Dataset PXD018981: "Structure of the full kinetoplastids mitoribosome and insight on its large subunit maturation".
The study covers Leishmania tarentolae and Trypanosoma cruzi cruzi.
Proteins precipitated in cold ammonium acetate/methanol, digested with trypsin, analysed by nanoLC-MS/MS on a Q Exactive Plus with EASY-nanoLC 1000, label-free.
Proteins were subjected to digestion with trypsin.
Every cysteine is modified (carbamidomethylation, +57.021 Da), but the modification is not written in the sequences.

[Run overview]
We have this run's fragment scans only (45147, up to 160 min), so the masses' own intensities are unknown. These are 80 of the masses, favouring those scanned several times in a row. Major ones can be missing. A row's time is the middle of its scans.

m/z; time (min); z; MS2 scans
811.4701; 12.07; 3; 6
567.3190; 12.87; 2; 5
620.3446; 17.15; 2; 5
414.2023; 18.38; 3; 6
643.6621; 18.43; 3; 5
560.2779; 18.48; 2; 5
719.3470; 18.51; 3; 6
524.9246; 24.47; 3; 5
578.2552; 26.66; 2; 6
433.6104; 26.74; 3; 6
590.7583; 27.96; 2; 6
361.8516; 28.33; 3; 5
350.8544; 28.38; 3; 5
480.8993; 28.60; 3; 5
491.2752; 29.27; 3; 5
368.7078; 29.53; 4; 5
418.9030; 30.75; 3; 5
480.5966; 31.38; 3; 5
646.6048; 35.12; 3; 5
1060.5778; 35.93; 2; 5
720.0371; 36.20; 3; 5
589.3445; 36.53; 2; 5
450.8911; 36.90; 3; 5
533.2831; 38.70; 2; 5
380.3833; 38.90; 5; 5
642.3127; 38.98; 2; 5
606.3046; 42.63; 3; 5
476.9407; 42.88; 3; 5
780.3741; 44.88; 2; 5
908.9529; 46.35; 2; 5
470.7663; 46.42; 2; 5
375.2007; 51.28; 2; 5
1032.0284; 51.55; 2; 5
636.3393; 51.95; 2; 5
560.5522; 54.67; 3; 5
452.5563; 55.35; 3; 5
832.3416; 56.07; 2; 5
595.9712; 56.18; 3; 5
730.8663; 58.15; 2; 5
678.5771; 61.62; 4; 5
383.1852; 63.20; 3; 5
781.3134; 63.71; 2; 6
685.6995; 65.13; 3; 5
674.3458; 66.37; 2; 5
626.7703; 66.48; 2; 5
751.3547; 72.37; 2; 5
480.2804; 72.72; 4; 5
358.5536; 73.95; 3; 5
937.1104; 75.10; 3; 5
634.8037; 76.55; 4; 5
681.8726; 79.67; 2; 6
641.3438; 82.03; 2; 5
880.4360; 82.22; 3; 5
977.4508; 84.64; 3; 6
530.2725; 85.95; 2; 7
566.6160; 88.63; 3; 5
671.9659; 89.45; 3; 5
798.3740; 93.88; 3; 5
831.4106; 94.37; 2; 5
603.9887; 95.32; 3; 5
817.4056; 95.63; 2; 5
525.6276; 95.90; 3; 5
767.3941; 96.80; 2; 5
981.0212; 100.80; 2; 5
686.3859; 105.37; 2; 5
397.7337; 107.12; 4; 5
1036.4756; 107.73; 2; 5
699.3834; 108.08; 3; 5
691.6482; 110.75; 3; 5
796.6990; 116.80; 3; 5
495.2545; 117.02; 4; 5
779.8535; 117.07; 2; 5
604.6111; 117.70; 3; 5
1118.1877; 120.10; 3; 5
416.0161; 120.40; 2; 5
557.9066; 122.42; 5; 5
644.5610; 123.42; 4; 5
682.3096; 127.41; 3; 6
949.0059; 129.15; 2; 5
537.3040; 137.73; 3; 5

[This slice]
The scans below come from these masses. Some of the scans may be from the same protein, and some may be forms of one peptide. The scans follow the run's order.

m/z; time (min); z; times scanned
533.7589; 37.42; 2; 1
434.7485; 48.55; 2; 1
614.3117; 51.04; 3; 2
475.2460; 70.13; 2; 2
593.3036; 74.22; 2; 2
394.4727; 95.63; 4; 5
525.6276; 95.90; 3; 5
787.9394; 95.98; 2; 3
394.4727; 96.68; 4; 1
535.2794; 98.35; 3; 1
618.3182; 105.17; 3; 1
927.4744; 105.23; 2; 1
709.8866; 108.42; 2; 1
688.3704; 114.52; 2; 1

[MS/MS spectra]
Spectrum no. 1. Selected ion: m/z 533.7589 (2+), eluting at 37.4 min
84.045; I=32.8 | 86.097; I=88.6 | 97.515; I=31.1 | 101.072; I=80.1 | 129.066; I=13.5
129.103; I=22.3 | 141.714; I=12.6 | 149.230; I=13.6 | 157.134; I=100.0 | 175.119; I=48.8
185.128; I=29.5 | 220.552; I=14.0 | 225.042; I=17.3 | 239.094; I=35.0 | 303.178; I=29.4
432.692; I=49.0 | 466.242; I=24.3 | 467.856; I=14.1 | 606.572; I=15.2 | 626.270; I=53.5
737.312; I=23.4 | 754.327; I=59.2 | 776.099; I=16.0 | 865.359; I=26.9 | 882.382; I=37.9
Assignment: ALQQCYQR
How sure: high
Next best: none in contention
From: Metallo-beta-lactamase domain-containing protein (ECC02_002051, A0A7J6YDG6, Trypanosoma cruzi)
Fragment annotation: 175.119 y1+, 303.178 y2+, 466.242 y3+, 626.270 y4+, 754.327 y5+, 882.382 y6+, 185.128 b2+, 865.359 y6-NH3+, 157.134 a2+, 84.045 imm. Q-NH3, 86.097 imm. L/I, 101.072 imm. Q

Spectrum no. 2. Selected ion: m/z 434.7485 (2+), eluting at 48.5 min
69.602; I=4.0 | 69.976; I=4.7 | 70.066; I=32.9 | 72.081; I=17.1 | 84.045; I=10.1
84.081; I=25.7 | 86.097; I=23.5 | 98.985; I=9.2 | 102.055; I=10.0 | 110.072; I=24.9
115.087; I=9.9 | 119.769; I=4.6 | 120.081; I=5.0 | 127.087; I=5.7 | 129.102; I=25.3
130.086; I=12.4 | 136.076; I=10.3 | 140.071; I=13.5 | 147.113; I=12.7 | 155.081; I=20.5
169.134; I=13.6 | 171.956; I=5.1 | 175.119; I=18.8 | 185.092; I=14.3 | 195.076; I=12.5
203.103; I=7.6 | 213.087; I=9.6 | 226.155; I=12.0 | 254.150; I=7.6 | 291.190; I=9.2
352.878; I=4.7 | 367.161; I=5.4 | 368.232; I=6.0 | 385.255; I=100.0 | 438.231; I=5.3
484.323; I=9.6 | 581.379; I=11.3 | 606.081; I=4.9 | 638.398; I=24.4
Assignment: ETGPVPIR
How sure: fairly high
Next best: none in contention
From: Putative ribosomal protein L11 (C3747_136g83, A0A2V2WJ31, Trypanosoma cruzi)
Fragment annotation: 175.119 y1+, 385.255 y3+, 484.323 y4+, 581.379 y5+, 291.190 y5++, 638.398 y6+, 368.232 y3-NH3+, 213.087 b2-H2O+, 367.161 b4-H2O+, 102.055 a1+, 203.103 a2+, 127.087 internal-GP-CO, 155.081 internal-GP, 254.150 internal-GPV, 70.066 imm. P, 72.081 imm. V, 84.045 imm. E-H2O, 86.097 imm. L/I

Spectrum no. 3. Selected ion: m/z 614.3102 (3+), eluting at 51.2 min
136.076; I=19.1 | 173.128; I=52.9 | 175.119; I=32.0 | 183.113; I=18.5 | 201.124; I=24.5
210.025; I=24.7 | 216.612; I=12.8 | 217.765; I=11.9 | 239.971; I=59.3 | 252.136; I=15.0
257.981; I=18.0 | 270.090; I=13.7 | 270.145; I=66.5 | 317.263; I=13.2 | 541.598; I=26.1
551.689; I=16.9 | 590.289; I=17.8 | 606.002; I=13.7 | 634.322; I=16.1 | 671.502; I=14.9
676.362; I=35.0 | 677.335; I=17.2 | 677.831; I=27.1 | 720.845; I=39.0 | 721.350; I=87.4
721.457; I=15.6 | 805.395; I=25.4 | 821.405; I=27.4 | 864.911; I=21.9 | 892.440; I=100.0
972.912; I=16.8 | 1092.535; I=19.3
Assignment: no confident match

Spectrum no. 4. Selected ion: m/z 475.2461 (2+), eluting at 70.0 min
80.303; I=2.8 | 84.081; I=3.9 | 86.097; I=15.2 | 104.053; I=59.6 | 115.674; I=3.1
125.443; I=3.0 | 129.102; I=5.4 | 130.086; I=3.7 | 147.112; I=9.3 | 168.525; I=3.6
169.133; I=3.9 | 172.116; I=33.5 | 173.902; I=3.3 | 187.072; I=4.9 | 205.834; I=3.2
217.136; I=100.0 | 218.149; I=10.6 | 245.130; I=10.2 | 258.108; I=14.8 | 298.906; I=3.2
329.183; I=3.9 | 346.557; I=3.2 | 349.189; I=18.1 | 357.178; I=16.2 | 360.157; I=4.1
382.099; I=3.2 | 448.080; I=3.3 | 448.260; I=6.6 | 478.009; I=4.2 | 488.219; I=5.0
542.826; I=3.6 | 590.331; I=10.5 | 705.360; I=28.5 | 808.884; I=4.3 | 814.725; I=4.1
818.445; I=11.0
Assignment: MLDAAVMAK
How sure: high
Next best: none in contention
From: Putative ribosomal protein L11 (C3747_136g83, A0A2V2WJ31, Trypanosoma cruzi)
Fragment annotation: 147.112 y1+, 218.149 y2+, 349.189 y3+, 448.260 y4+, 590.331 y6+, 705.360 y7+, 818.445 y8+, 245.130 b2+, 360.157 b3+, 129.102 y1-H2O+, 130.086 y1-NH3+, 217.136 a2+, 187.072 internal-DA, 258.108 internal-DAA, 357.178 internal-DAAV, 84.081 imm. K-NH3, 86.097 imm. L/I, 104.053 imm. M

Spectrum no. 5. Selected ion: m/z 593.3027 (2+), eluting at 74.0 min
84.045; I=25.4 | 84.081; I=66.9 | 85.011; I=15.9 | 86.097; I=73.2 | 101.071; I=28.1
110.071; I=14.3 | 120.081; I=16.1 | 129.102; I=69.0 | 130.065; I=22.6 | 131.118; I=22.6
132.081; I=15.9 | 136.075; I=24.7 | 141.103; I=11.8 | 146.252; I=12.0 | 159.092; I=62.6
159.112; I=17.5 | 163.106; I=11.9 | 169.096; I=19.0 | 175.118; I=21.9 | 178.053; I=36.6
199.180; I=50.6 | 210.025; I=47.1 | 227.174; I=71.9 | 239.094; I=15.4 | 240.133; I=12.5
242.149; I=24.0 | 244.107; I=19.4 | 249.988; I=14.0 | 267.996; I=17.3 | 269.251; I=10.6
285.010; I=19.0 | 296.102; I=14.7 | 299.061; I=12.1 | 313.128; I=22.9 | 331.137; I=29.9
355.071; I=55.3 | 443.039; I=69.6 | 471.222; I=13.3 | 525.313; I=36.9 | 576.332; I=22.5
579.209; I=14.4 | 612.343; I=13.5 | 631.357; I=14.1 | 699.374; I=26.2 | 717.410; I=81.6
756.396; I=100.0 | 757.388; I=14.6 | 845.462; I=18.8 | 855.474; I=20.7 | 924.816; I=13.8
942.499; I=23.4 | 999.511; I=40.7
Assignment: WGSVGSSPGVPR
How sure: high
Next best: none in contention
From: Metallo-beta-lactamase domain-containing protein (ECC02_002051, A0A7J6YDG6, Trypanosoma cruzi)
Fragment annotation: 175.118 y1+, 525.313 y5+, 612.343 y6+, 699.374 y7+, 756.396 y8+, 855.474 y9+, 942.499 y10+, 999.511 y11+, 244.107 b2+, 331.137 b3+, 313.128 b3-H2O+, 159.092 imm. W

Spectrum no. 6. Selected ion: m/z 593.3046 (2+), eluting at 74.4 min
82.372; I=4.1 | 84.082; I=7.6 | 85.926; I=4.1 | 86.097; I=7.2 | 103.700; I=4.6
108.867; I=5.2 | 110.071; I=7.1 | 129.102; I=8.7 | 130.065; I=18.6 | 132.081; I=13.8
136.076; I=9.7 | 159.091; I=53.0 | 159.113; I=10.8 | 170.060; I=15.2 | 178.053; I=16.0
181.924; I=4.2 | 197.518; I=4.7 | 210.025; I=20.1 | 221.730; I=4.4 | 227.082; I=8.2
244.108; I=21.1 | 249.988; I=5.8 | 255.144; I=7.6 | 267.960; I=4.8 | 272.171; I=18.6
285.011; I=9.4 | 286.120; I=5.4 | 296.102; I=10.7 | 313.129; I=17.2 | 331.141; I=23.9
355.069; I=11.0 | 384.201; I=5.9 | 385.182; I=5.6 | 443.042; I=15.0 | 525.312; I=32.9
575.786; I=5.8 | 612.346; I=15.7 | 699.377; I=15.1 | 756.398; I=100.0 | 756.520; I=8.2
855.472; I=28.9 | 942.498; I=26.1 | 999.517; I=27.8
Same precursor as scan 5 and at about the same time. Shared peaks include that scan's b3+, y5+, y6+, y7+, y8+, y9+, y10+ and y11+.
Assignment: WGSVGSSPGVPR
How sure: high
Next best: none in contention
From: Metallo-beta-lactamase domain-containing protein (ECC02_002051, A0A7J6YDG6, Trypanosoma cruzi)
Fragment annotation: 272.171 y2+, 525.312 y5+, 612.346 y6+, 699.377 y7+, 756.398 y8+, 855.472 y9+, 942.498 y10+, 999.517 y11+, 244.108 b2+, 331.141 b3+, 255.144 y2-NH3+, 313.129 b3-H2O+, 159.091 imm. W

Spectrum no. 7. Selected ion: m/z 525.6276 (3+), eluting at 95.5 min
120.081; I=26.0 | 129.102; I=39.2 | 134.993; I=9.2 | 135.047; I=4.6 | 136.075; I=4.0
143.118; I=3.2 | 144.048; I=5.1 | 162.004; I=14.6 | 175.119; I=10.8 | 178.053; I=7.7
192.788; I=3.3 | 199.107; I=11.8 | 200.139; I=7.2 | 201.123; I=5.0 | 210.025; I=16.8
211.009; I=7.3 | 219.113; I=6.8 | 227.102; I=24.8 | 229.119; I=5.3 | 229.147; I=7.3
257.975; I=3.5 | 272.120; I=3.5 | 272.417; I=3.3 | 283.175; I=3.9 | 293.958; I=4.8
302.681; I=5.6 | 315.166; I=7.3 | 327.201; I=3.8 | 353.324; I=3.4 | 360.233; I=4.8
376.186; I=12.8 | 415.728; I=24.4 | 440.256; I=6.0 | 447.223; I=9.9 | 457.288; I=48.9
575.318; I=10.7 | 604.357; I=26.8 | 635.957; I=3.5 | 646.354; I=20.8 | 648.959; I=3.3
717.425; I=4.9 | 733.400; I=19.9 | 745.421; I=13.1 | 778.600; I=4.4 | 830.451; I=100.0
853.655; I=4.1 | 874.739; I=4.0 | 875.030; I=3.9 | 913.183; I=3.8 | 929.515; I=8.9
Assignment: AKDIFAVPEFPGKR
How sure: high
Next best: none in contention
From: Putative ribosomal protein L11 (C3747_136g83, A0A2V2WJ31, Trypanosoma cruzi)
Fragment annotation: 175.119 y1+, 360.233 y3+, 457.288 y4+, 229.147 y4++, 604.357 y5+, 302.681 y5++, 733.400 y6+, 830.451 y7+, 415.728 y7++, 929.515 y8+, 200.139 b2+, 315.166 b3+, 575.318 b5+, 646.354 b6+, 745.421 b7+, 440.256 y4-NH3+, 717.425 a7+, 199.107 internal-PE-CO, 201.123 internal-DI-CO, 219.113 internal-FA, 227.102 internal-PE, 229.119 internal-DI, 283.175 internal-PGK, 376.186 internal-DIF, 447.223 internal-DIFA, 120.081 imm. F

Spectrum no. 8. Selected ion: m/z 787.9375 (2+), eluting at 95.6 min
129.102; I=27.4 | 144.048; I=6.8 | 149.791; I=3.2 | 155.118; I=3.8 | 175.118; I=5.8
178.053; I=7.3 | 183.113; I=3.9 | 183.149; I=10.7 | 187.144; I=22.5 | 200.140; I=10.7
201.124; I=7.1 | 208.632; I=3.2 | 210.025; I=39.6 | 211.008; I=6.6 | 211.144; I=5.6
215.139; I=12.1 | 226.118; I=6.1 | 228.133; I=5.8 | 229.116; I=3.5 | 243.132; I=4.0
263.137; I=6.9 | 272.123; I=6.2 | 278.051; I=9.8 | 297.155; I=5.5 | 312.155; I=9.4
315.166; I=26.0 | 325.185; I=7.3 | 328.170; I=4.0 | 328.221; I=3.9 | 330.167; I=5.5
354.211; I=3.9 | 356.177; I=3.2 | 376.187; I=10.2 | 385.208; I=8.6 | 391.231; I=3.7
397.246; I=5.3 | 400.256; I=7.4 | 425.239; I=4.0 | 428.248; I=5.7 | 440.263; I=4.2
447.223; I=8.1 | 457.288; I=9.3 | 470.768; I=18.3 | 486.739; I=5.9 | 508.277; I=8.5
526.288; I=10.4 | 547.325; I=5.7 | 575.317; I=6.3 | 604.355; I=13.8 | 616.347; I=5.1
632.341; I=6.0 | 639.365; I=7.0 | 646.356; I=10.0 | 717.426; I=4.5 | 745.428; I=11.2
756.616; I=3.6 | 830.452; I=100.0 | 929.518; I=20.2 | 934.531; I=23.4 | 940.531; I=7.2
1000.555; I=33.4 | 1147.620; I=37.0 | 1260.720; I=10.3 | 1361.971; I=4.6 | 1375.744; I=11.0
Same neutral mass as scan 7, at another charge and at about the same time. The peaks in common include that scan's b5+, b6+, b7+, y1+, y4+, y5+, y7+ and y8+.
Assignment: AKDIFAVPEFPGKR
How sure: high
Next best: none in contention
From: Putative ribosomal protein L11 (C3747_136g83, A0A2V2WJ31, Trypanosoma cruzi)
Fragment annotation: 175.118 y1+, 457.288 y4+, 604.355 y5+, 830.452 y7+, 929.518 y8+, 1000.555 y9+, 1147.620 y10+, 1260.720 y11+, 1375.744 y12+, 200.140 b2+, 315.166 b3+, 428.248 b4+, 575.317 b5+, 646.356 b6+, 745.428 b7+, 440.263 y4-NH3+, 183.113 b2-NH3+, 297.155 b3-H2O+, 400.256 a4+, 547.325 a5+, 717.426 a7+, 201.124 internal-DI-CO, 229.116 internal-DI, 376.187 internal-DIF, 447.223 internal-DIFA

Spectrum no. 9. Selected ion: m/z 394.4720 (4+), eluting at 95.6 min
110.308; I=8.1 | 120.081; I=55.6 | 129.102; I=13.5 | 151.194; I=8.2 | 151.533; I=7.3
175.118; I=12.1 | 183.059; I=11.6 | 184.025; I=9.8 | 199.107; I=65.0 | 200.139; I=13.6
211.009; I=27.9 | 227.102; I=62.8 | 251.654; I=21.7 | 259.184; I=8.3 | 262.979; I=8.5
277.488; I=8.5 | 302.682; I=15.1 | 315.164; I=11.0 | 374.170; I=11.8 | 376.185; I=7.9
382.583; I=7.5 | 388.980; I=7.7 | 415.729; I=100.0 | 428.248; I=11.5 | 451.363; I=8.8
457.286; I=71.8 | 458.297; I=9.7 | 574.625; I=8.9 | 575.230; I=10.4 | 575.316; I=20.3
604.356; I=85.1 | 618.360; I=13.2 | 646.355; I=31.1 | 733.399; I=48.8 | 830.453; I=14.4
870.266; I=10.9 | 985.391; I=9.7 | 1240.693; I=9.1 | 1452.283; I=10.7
The same neutral mass as scan 8, at another charge and at about the same time. Recurring here: that scan's b3+, b4+, b5+, b6+, y1+, y4+, y5+ and y7+.
Assignment: AKDIFAVPEFPGKR
How sure: high
Next best: none in contention
From: Putative ribosomal protein L11 (C3747_136g83, A0A2V2WJ31, Trypanosoma cruzi)
Fragment annotation: 175.118 y1+, 457.286 y4+, 604.356 y5+, 302.682 y5++, 733.399 y6+, 830.453 y7+, 415.729 y7++, 277.488 y7+++, 200.139 b2+, 315.164 b3+, 428.248 b4+, 575.316 b5+, 646.355 b6+, 618.360 a6+, 199.107 internal-PE-CO, 227.102 internal-PE, 374.170 internal-PEF, 376.185 internal-DIF, 120.081 imm. F

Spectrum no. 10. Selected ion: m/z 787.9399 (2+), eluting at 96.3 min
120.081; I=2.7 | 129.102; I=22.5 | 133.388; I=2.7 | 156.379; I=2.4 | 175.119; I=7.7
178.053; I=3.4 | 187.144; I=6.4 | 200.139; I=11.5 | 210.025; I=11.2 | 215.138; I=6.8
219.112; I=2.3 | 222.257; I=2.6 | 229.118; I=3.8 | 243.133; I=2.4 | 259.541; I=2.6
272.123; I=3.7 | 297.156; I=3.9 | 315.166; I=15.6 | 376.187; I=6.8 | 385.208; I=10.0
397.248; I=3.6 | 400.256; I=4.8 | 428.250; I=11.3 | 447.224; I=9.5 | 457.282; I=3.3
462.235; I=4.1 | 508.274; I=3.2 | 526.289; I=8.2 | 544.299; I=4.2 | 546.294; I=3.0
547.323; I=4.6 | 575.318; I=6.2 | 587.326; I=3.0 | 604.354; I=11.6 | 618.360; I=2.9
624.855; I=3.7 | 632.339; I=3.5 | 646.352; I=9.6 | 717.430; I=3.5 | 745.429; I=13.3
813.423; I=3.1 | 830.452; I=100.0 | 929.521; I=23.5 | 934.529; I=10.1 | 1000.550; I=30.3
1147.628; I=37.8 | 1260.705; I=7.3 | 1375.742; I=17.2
The same neutral mass as scan 7, at another charge. Recurring here: scan 7's b5+, b6+, b7+, y1+, y4+, y5+, y7+ and y8+.
Assignment: AKDIFAVPEFPGKR
How sure: high
Next best: none in contention
From: Putative ribosomal protein L11 (C3747_136g83, A0A2V2WJ31, Trypanosoma cruzi)
Fragment annotation: 175.119 y1+, 457.282 y4+, 604.354 y5+, 830.452 y7+, 929.521 y8+, 1000.550 y9+, 1147.628 y10+, 1260.705 y11+, 1375.742 y12+, 200.139 b2+, 315.166 b3+, 428.250 b4+, 575.318 b5+, 646.352 b6+, 745.429 b7+, 587.326 y5-NH3+, 813.423 y7-NH3+, 297.156 b3-H2O+, 400.256 a4+, 547.323 a5+, 618.360 a6+, 717.430 a7+, 219.112 internal-FA, 229.118 internal-DI, 376.187 internal-DIF, 447.224 internal-DIFA, 120.081 imm. F

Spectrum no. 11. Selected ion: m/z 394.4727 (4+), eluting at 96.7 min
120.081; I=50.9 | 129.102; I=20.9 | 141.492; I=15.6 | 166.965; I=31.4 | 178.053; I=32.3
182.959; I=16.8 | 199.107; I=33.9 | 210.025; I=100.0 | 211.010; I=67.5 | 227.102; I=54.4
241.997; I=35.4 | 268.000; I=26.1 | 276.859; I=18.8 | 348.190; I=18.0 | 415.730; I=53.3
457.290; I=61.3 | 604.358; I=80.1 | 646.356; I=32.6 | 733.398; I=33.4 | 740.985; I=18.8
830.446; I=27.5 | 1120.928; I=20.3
Same neutral mass as scan 7, at another charge. The peaks in common include scan 7's b6+, y4+, y5+, y6+, y7+ and y7++.
Assignment: AKDIFAVPEFPGKR
How sure: fairly high
Next best: none in contention
From: Putative ribosomal protein L11 (C3747_136g83, A0A2V2WJ31, Trypanosoma cruzi)
Fragment annotation: 457.290 y4+, 604.358 y5+, 733.398 y6+, 830.446 y7+, 415.730 y7++, 646.356 b6+, 120.081 imm. F

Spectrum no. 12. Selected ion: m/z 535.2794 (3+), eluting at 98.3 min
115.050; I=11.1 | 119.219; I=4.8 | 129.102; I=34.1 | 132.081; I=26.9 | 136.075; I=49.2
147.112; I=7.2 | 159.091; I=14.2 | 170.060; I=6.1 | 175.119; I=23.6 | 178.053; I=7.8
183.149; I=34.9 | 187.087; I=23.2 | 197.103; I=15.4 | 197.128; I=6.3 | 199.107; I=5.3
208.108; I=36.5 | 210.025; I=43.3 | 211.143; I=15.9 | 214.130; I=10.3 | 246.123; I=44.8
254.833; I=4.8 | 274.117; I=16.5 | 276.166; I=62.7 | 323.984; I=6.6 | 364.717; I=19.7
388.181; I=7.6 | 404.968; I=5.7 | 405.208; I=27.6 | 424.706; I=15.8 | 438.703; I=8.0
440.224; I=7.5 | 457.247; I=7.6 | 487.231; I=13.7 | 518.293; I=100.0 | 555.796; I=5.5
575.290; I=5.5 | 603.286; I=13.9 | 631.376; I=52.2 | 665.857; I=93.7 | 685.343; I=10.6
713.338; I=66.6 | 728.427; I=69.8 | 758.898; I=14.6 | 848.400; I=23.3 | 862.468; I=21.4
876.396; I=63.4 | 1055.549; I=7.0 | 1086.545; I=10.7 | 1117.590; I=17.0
Assignment: SWGRPEYPLIETR
How sure: high
Next best: none in contention
From: Putative ribosomal protein L11 (C3747_136g83, A0A2V2WJ31, Trypanosoma cruzi)
Fragment annotation: 175.119 y1+, 276.166 y2+, 405.208 y3+, 518.293 y4+, 631.376 y5+, 728.427 y6+, 364.717 y6++, 1117.590 y9+, 665.857 y11++, 758.898 y12++, 274.117 b2+, 713.338 b6+, 876.396 b7+, 438.703 b7++, 487.231 b8++, 1086.545 b9+, 388.181 y3-NH3+, 246.123 a2+, 685.343 a6+, 848.400 a7+, 183.149 internal-PL-CO, 211.143 internal-PL, 214.130 internal-GR, 440.224 internal-GRPE, 136.075 imm. Y, 159.091 imm. W

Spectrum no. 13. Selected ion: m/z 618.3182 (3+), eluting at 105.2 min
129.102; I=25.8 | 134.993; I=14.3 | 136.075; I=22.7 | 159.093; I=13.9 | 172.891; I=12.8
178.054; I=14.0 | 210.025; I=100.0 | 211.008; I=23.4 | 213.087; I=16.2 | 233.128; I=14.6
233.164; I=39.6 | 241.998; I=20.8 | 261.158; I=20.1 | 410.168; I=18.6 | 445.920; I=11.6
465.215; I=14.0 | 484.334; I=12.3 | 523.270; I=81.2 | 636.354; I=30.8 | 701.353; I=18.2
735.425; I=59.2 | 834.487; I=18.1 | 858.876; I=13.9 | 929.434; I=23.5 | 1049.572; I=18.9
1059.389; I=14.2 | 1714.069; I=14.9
Assignment: LFEAMPDNTVVLPGHGR
How sure: fairly high
Next best: none in contention
From: Metallo-beta-lactamase domain-containing protein (ECC02_002051, A0A7J6YDG6, Trypanosoma cruzi)
Fragment annotation: 523.270 y5+, 636.354 y6+, 735.425 y7+, 834.487 y8+, 1049.572 y10+, 261.158 b2+, 233.164 a2+

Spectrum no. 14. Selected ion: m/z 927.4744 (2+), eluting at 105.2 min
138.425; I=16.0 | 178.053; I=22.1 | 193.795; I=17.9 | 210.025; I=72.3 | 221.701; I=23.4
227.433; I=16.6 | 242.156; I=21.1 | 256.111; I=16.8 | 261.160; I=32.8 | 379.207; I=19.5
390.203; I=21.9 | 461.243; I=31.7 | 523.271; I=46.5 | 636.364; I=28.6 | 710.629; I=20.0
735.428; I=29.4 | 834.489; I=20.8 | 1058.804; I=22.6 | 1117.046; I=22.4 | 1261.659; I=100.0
Assignment: LFEAMPDNTVVLPGHGR as its M+1 isotope
How sure: high
Next best: none in contention
From: Metallo-beta-lactamase domain-containing protein (ECC02_002051, A0A7J6YDG6, Trypanosoma cruzi)
Fragment annotation: 523.271 y5+, 636.364 y6+, 735.428 y7+, 834.489 y8+, 1261.659 y12+, 261.160 b2+, 390.203 b3+, 461.243 b4+

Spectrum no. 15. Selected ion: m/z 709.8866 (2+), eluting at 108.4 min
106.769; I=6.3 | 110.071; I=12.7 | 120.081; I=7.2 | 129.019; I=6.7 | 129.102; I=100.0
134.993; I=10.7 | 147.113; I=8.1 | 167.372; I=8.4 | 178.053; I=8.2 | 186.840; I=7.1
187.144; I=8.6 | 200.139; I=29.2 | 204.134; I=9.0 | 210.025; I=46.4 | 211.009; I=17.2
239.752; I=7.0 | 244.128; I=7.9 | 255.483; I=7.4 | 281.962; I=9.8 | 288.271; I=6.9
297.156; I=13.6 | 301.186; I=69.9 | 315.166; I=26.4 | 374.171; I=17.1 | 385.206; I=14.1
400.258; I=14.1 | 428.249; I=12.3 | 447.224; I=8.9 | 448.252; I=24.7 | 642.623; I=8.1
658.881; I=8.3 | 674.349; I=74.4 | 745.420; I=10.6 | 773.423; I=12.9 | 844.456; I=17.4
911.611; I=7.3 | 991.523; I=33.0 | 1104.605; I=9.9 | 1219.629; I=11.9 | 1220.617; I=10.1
Against scan 9, the neutral mass is about 156.10 Da lighter. Shared peaks include that scan's b2+, b3+ and b4+. Moved by the same mass: that scan's y4+ to 301.186 (y3+ here), y5+ to 448.252 (y4+ here), y7+ to 674.349 (y6+ here).
Assignment: AKDIFAVPEFPGK
How sure: high
Next best: none in contention
From: Putative ribosomal protein L11 (C3747_136g83, A0A2V2WJ31, Trypanosoma cruzi)
Fragment annotation: 147.113 y1+, 204.134 y2+, 301.186 y3+, 448.252 y4+, 674.349 y6+, 773.423 y7+, 844.456 y8+, 991.523 y9+, 1104.605 y10+, 1219.629 y11+, 200.139 b2+, 315.166 b3+, 428.249 b4+, 745.420 b7+, 129.102 y1-H2O+, 297.156 b3-H2O+, 400.258 a4+, 244.128 internal-KD, 374.171 internal-PEF, 447.224 internal-DIFA, 120.081 imm. F

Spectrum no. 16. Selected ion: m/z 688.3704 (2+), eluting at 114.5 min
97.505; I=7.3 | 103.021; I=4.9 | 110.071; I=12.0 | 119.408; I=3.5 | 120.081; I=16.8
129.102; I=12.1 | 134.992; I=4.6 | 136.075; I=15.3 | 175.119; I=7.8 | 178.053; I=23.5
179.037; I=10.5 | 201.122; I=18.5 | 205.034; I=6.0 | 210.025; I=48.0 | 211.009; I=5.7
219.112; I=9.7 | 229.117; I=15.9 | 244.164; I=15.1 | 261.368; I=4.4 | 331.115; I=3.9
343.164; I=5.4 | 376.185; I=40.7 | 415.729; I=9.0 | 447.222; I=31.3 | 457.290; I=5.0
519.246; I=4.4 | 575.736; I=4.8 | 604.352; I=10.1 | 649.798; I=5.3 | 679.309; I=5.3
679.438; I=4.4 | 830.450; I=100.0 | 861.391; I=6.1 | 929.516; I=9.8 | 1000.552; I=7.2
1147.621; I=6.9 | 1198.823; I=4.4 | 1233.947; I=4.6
Relative to scan 9, this peptide measures about 199.13 Da lighter. Shared peaks include scan 9's y1+, y4+, y5+, y7+ and y7++. Shifted by that mass: scan 9's b4+ to 229.117 (b2+ here), b5+ to 376.185 (b3+ here), b6+ to 447.222 (b4+ here).
Assignment: DIFAVPEFPGKR
How sure: high
Next best: none in contention
From: Putative ribosomal protein L11 (C3747_136g83, A0A2V2WJ31, Trypanosoma cruzi)
Fragment annotation: 175.119 y1+, 457.290 y4+, 604.352 y5+, 830.450 y7+, 415.729 y7++, 929.516 y8+, 1000.552 y9+, 1147.621 y10+, 229.117 b2+, 376.185 b3+, 447.222 b4+, 201.122 a2+, 219.112 internal-FA, 120.081 imm. F

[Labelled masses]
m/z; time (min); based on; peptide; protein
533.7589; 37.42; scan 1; ALQQCYQR; Metallo-beta-lactamase domain-containing protein (A0A7J6YDG6)
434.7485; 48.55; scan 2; ETGPVPIR; Putative ribosomal protein L11 (A0A2V2WJ31)
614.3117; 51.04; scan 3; unknown; -
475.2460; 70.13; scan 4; MLDAAVMAK; Putative ribosomal protein L11 (A0A2V2WJ31)
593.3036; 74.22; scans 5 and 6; WGSVGSSPGVPR; Metallo-beta-lactamase domain-containing protein (A0A7J6YDG6)
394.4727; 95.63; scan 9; AKDIFAVPEFPGKR; Putative ribosomal protein L11 (A0A2V2WJ31)
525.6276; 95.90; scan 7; AKDIFAVPEFPGKR; Putative ribosomal protein L11 (A0A2V2WJ31)
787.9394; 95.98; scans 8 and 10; AKDIFAVPEFPGKR; Putative ribosomal protein L11 (A0A2V2WJ31)
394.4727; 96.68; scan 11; AKDIFAVPEFPGKR; Putative ribosomal protein L11 (A0A2V2WJ31)
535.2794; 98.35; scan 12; SWGRPEYPLIETR; Putative ribosomal protein L11 (A0A2V2WJ31)
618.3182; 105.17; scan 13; LFEAMPDNTVVLPGHGR; Metallo-beta-lactamase domain-containing protein (A0A7J6YDG6)
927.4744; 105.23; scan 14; LFEAMPDNTVVLPGHGR as its M+1 isotope; Metallo-beta-lactamase domain-containing protein (A0A7J6YDG6)
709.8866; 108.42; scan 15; AKDIFAVPEFPGK; Putative ribosomal protein L11 (A0A2V2WJ31)
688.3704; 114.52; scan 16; DIFAVPEFPGKR; Putative ribosomal protein L11 (A0A2V2WJ31)

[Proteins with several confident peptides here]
- Scans 1, 5, 6, 13 and 14: 3 peptides of Metallo-beta-lactamase domain-containing protein (ECC02_002051, A0A7J6YDG6, Trypanosoma cruzi). These scans cover residues 84-95, 359-375 and 388-395 of its 412 residues.
- Scans 2, 4, 7, 8, 9, 10, 11, 12, 15 and 16: 6 peptides of Putative ribosomal protein L11 (C3747_136g83, A0A2V2WJ31, Trypanosoma cruzi). These scans cover residues 26-48, 135-142 and 164-176 of its 341 residues.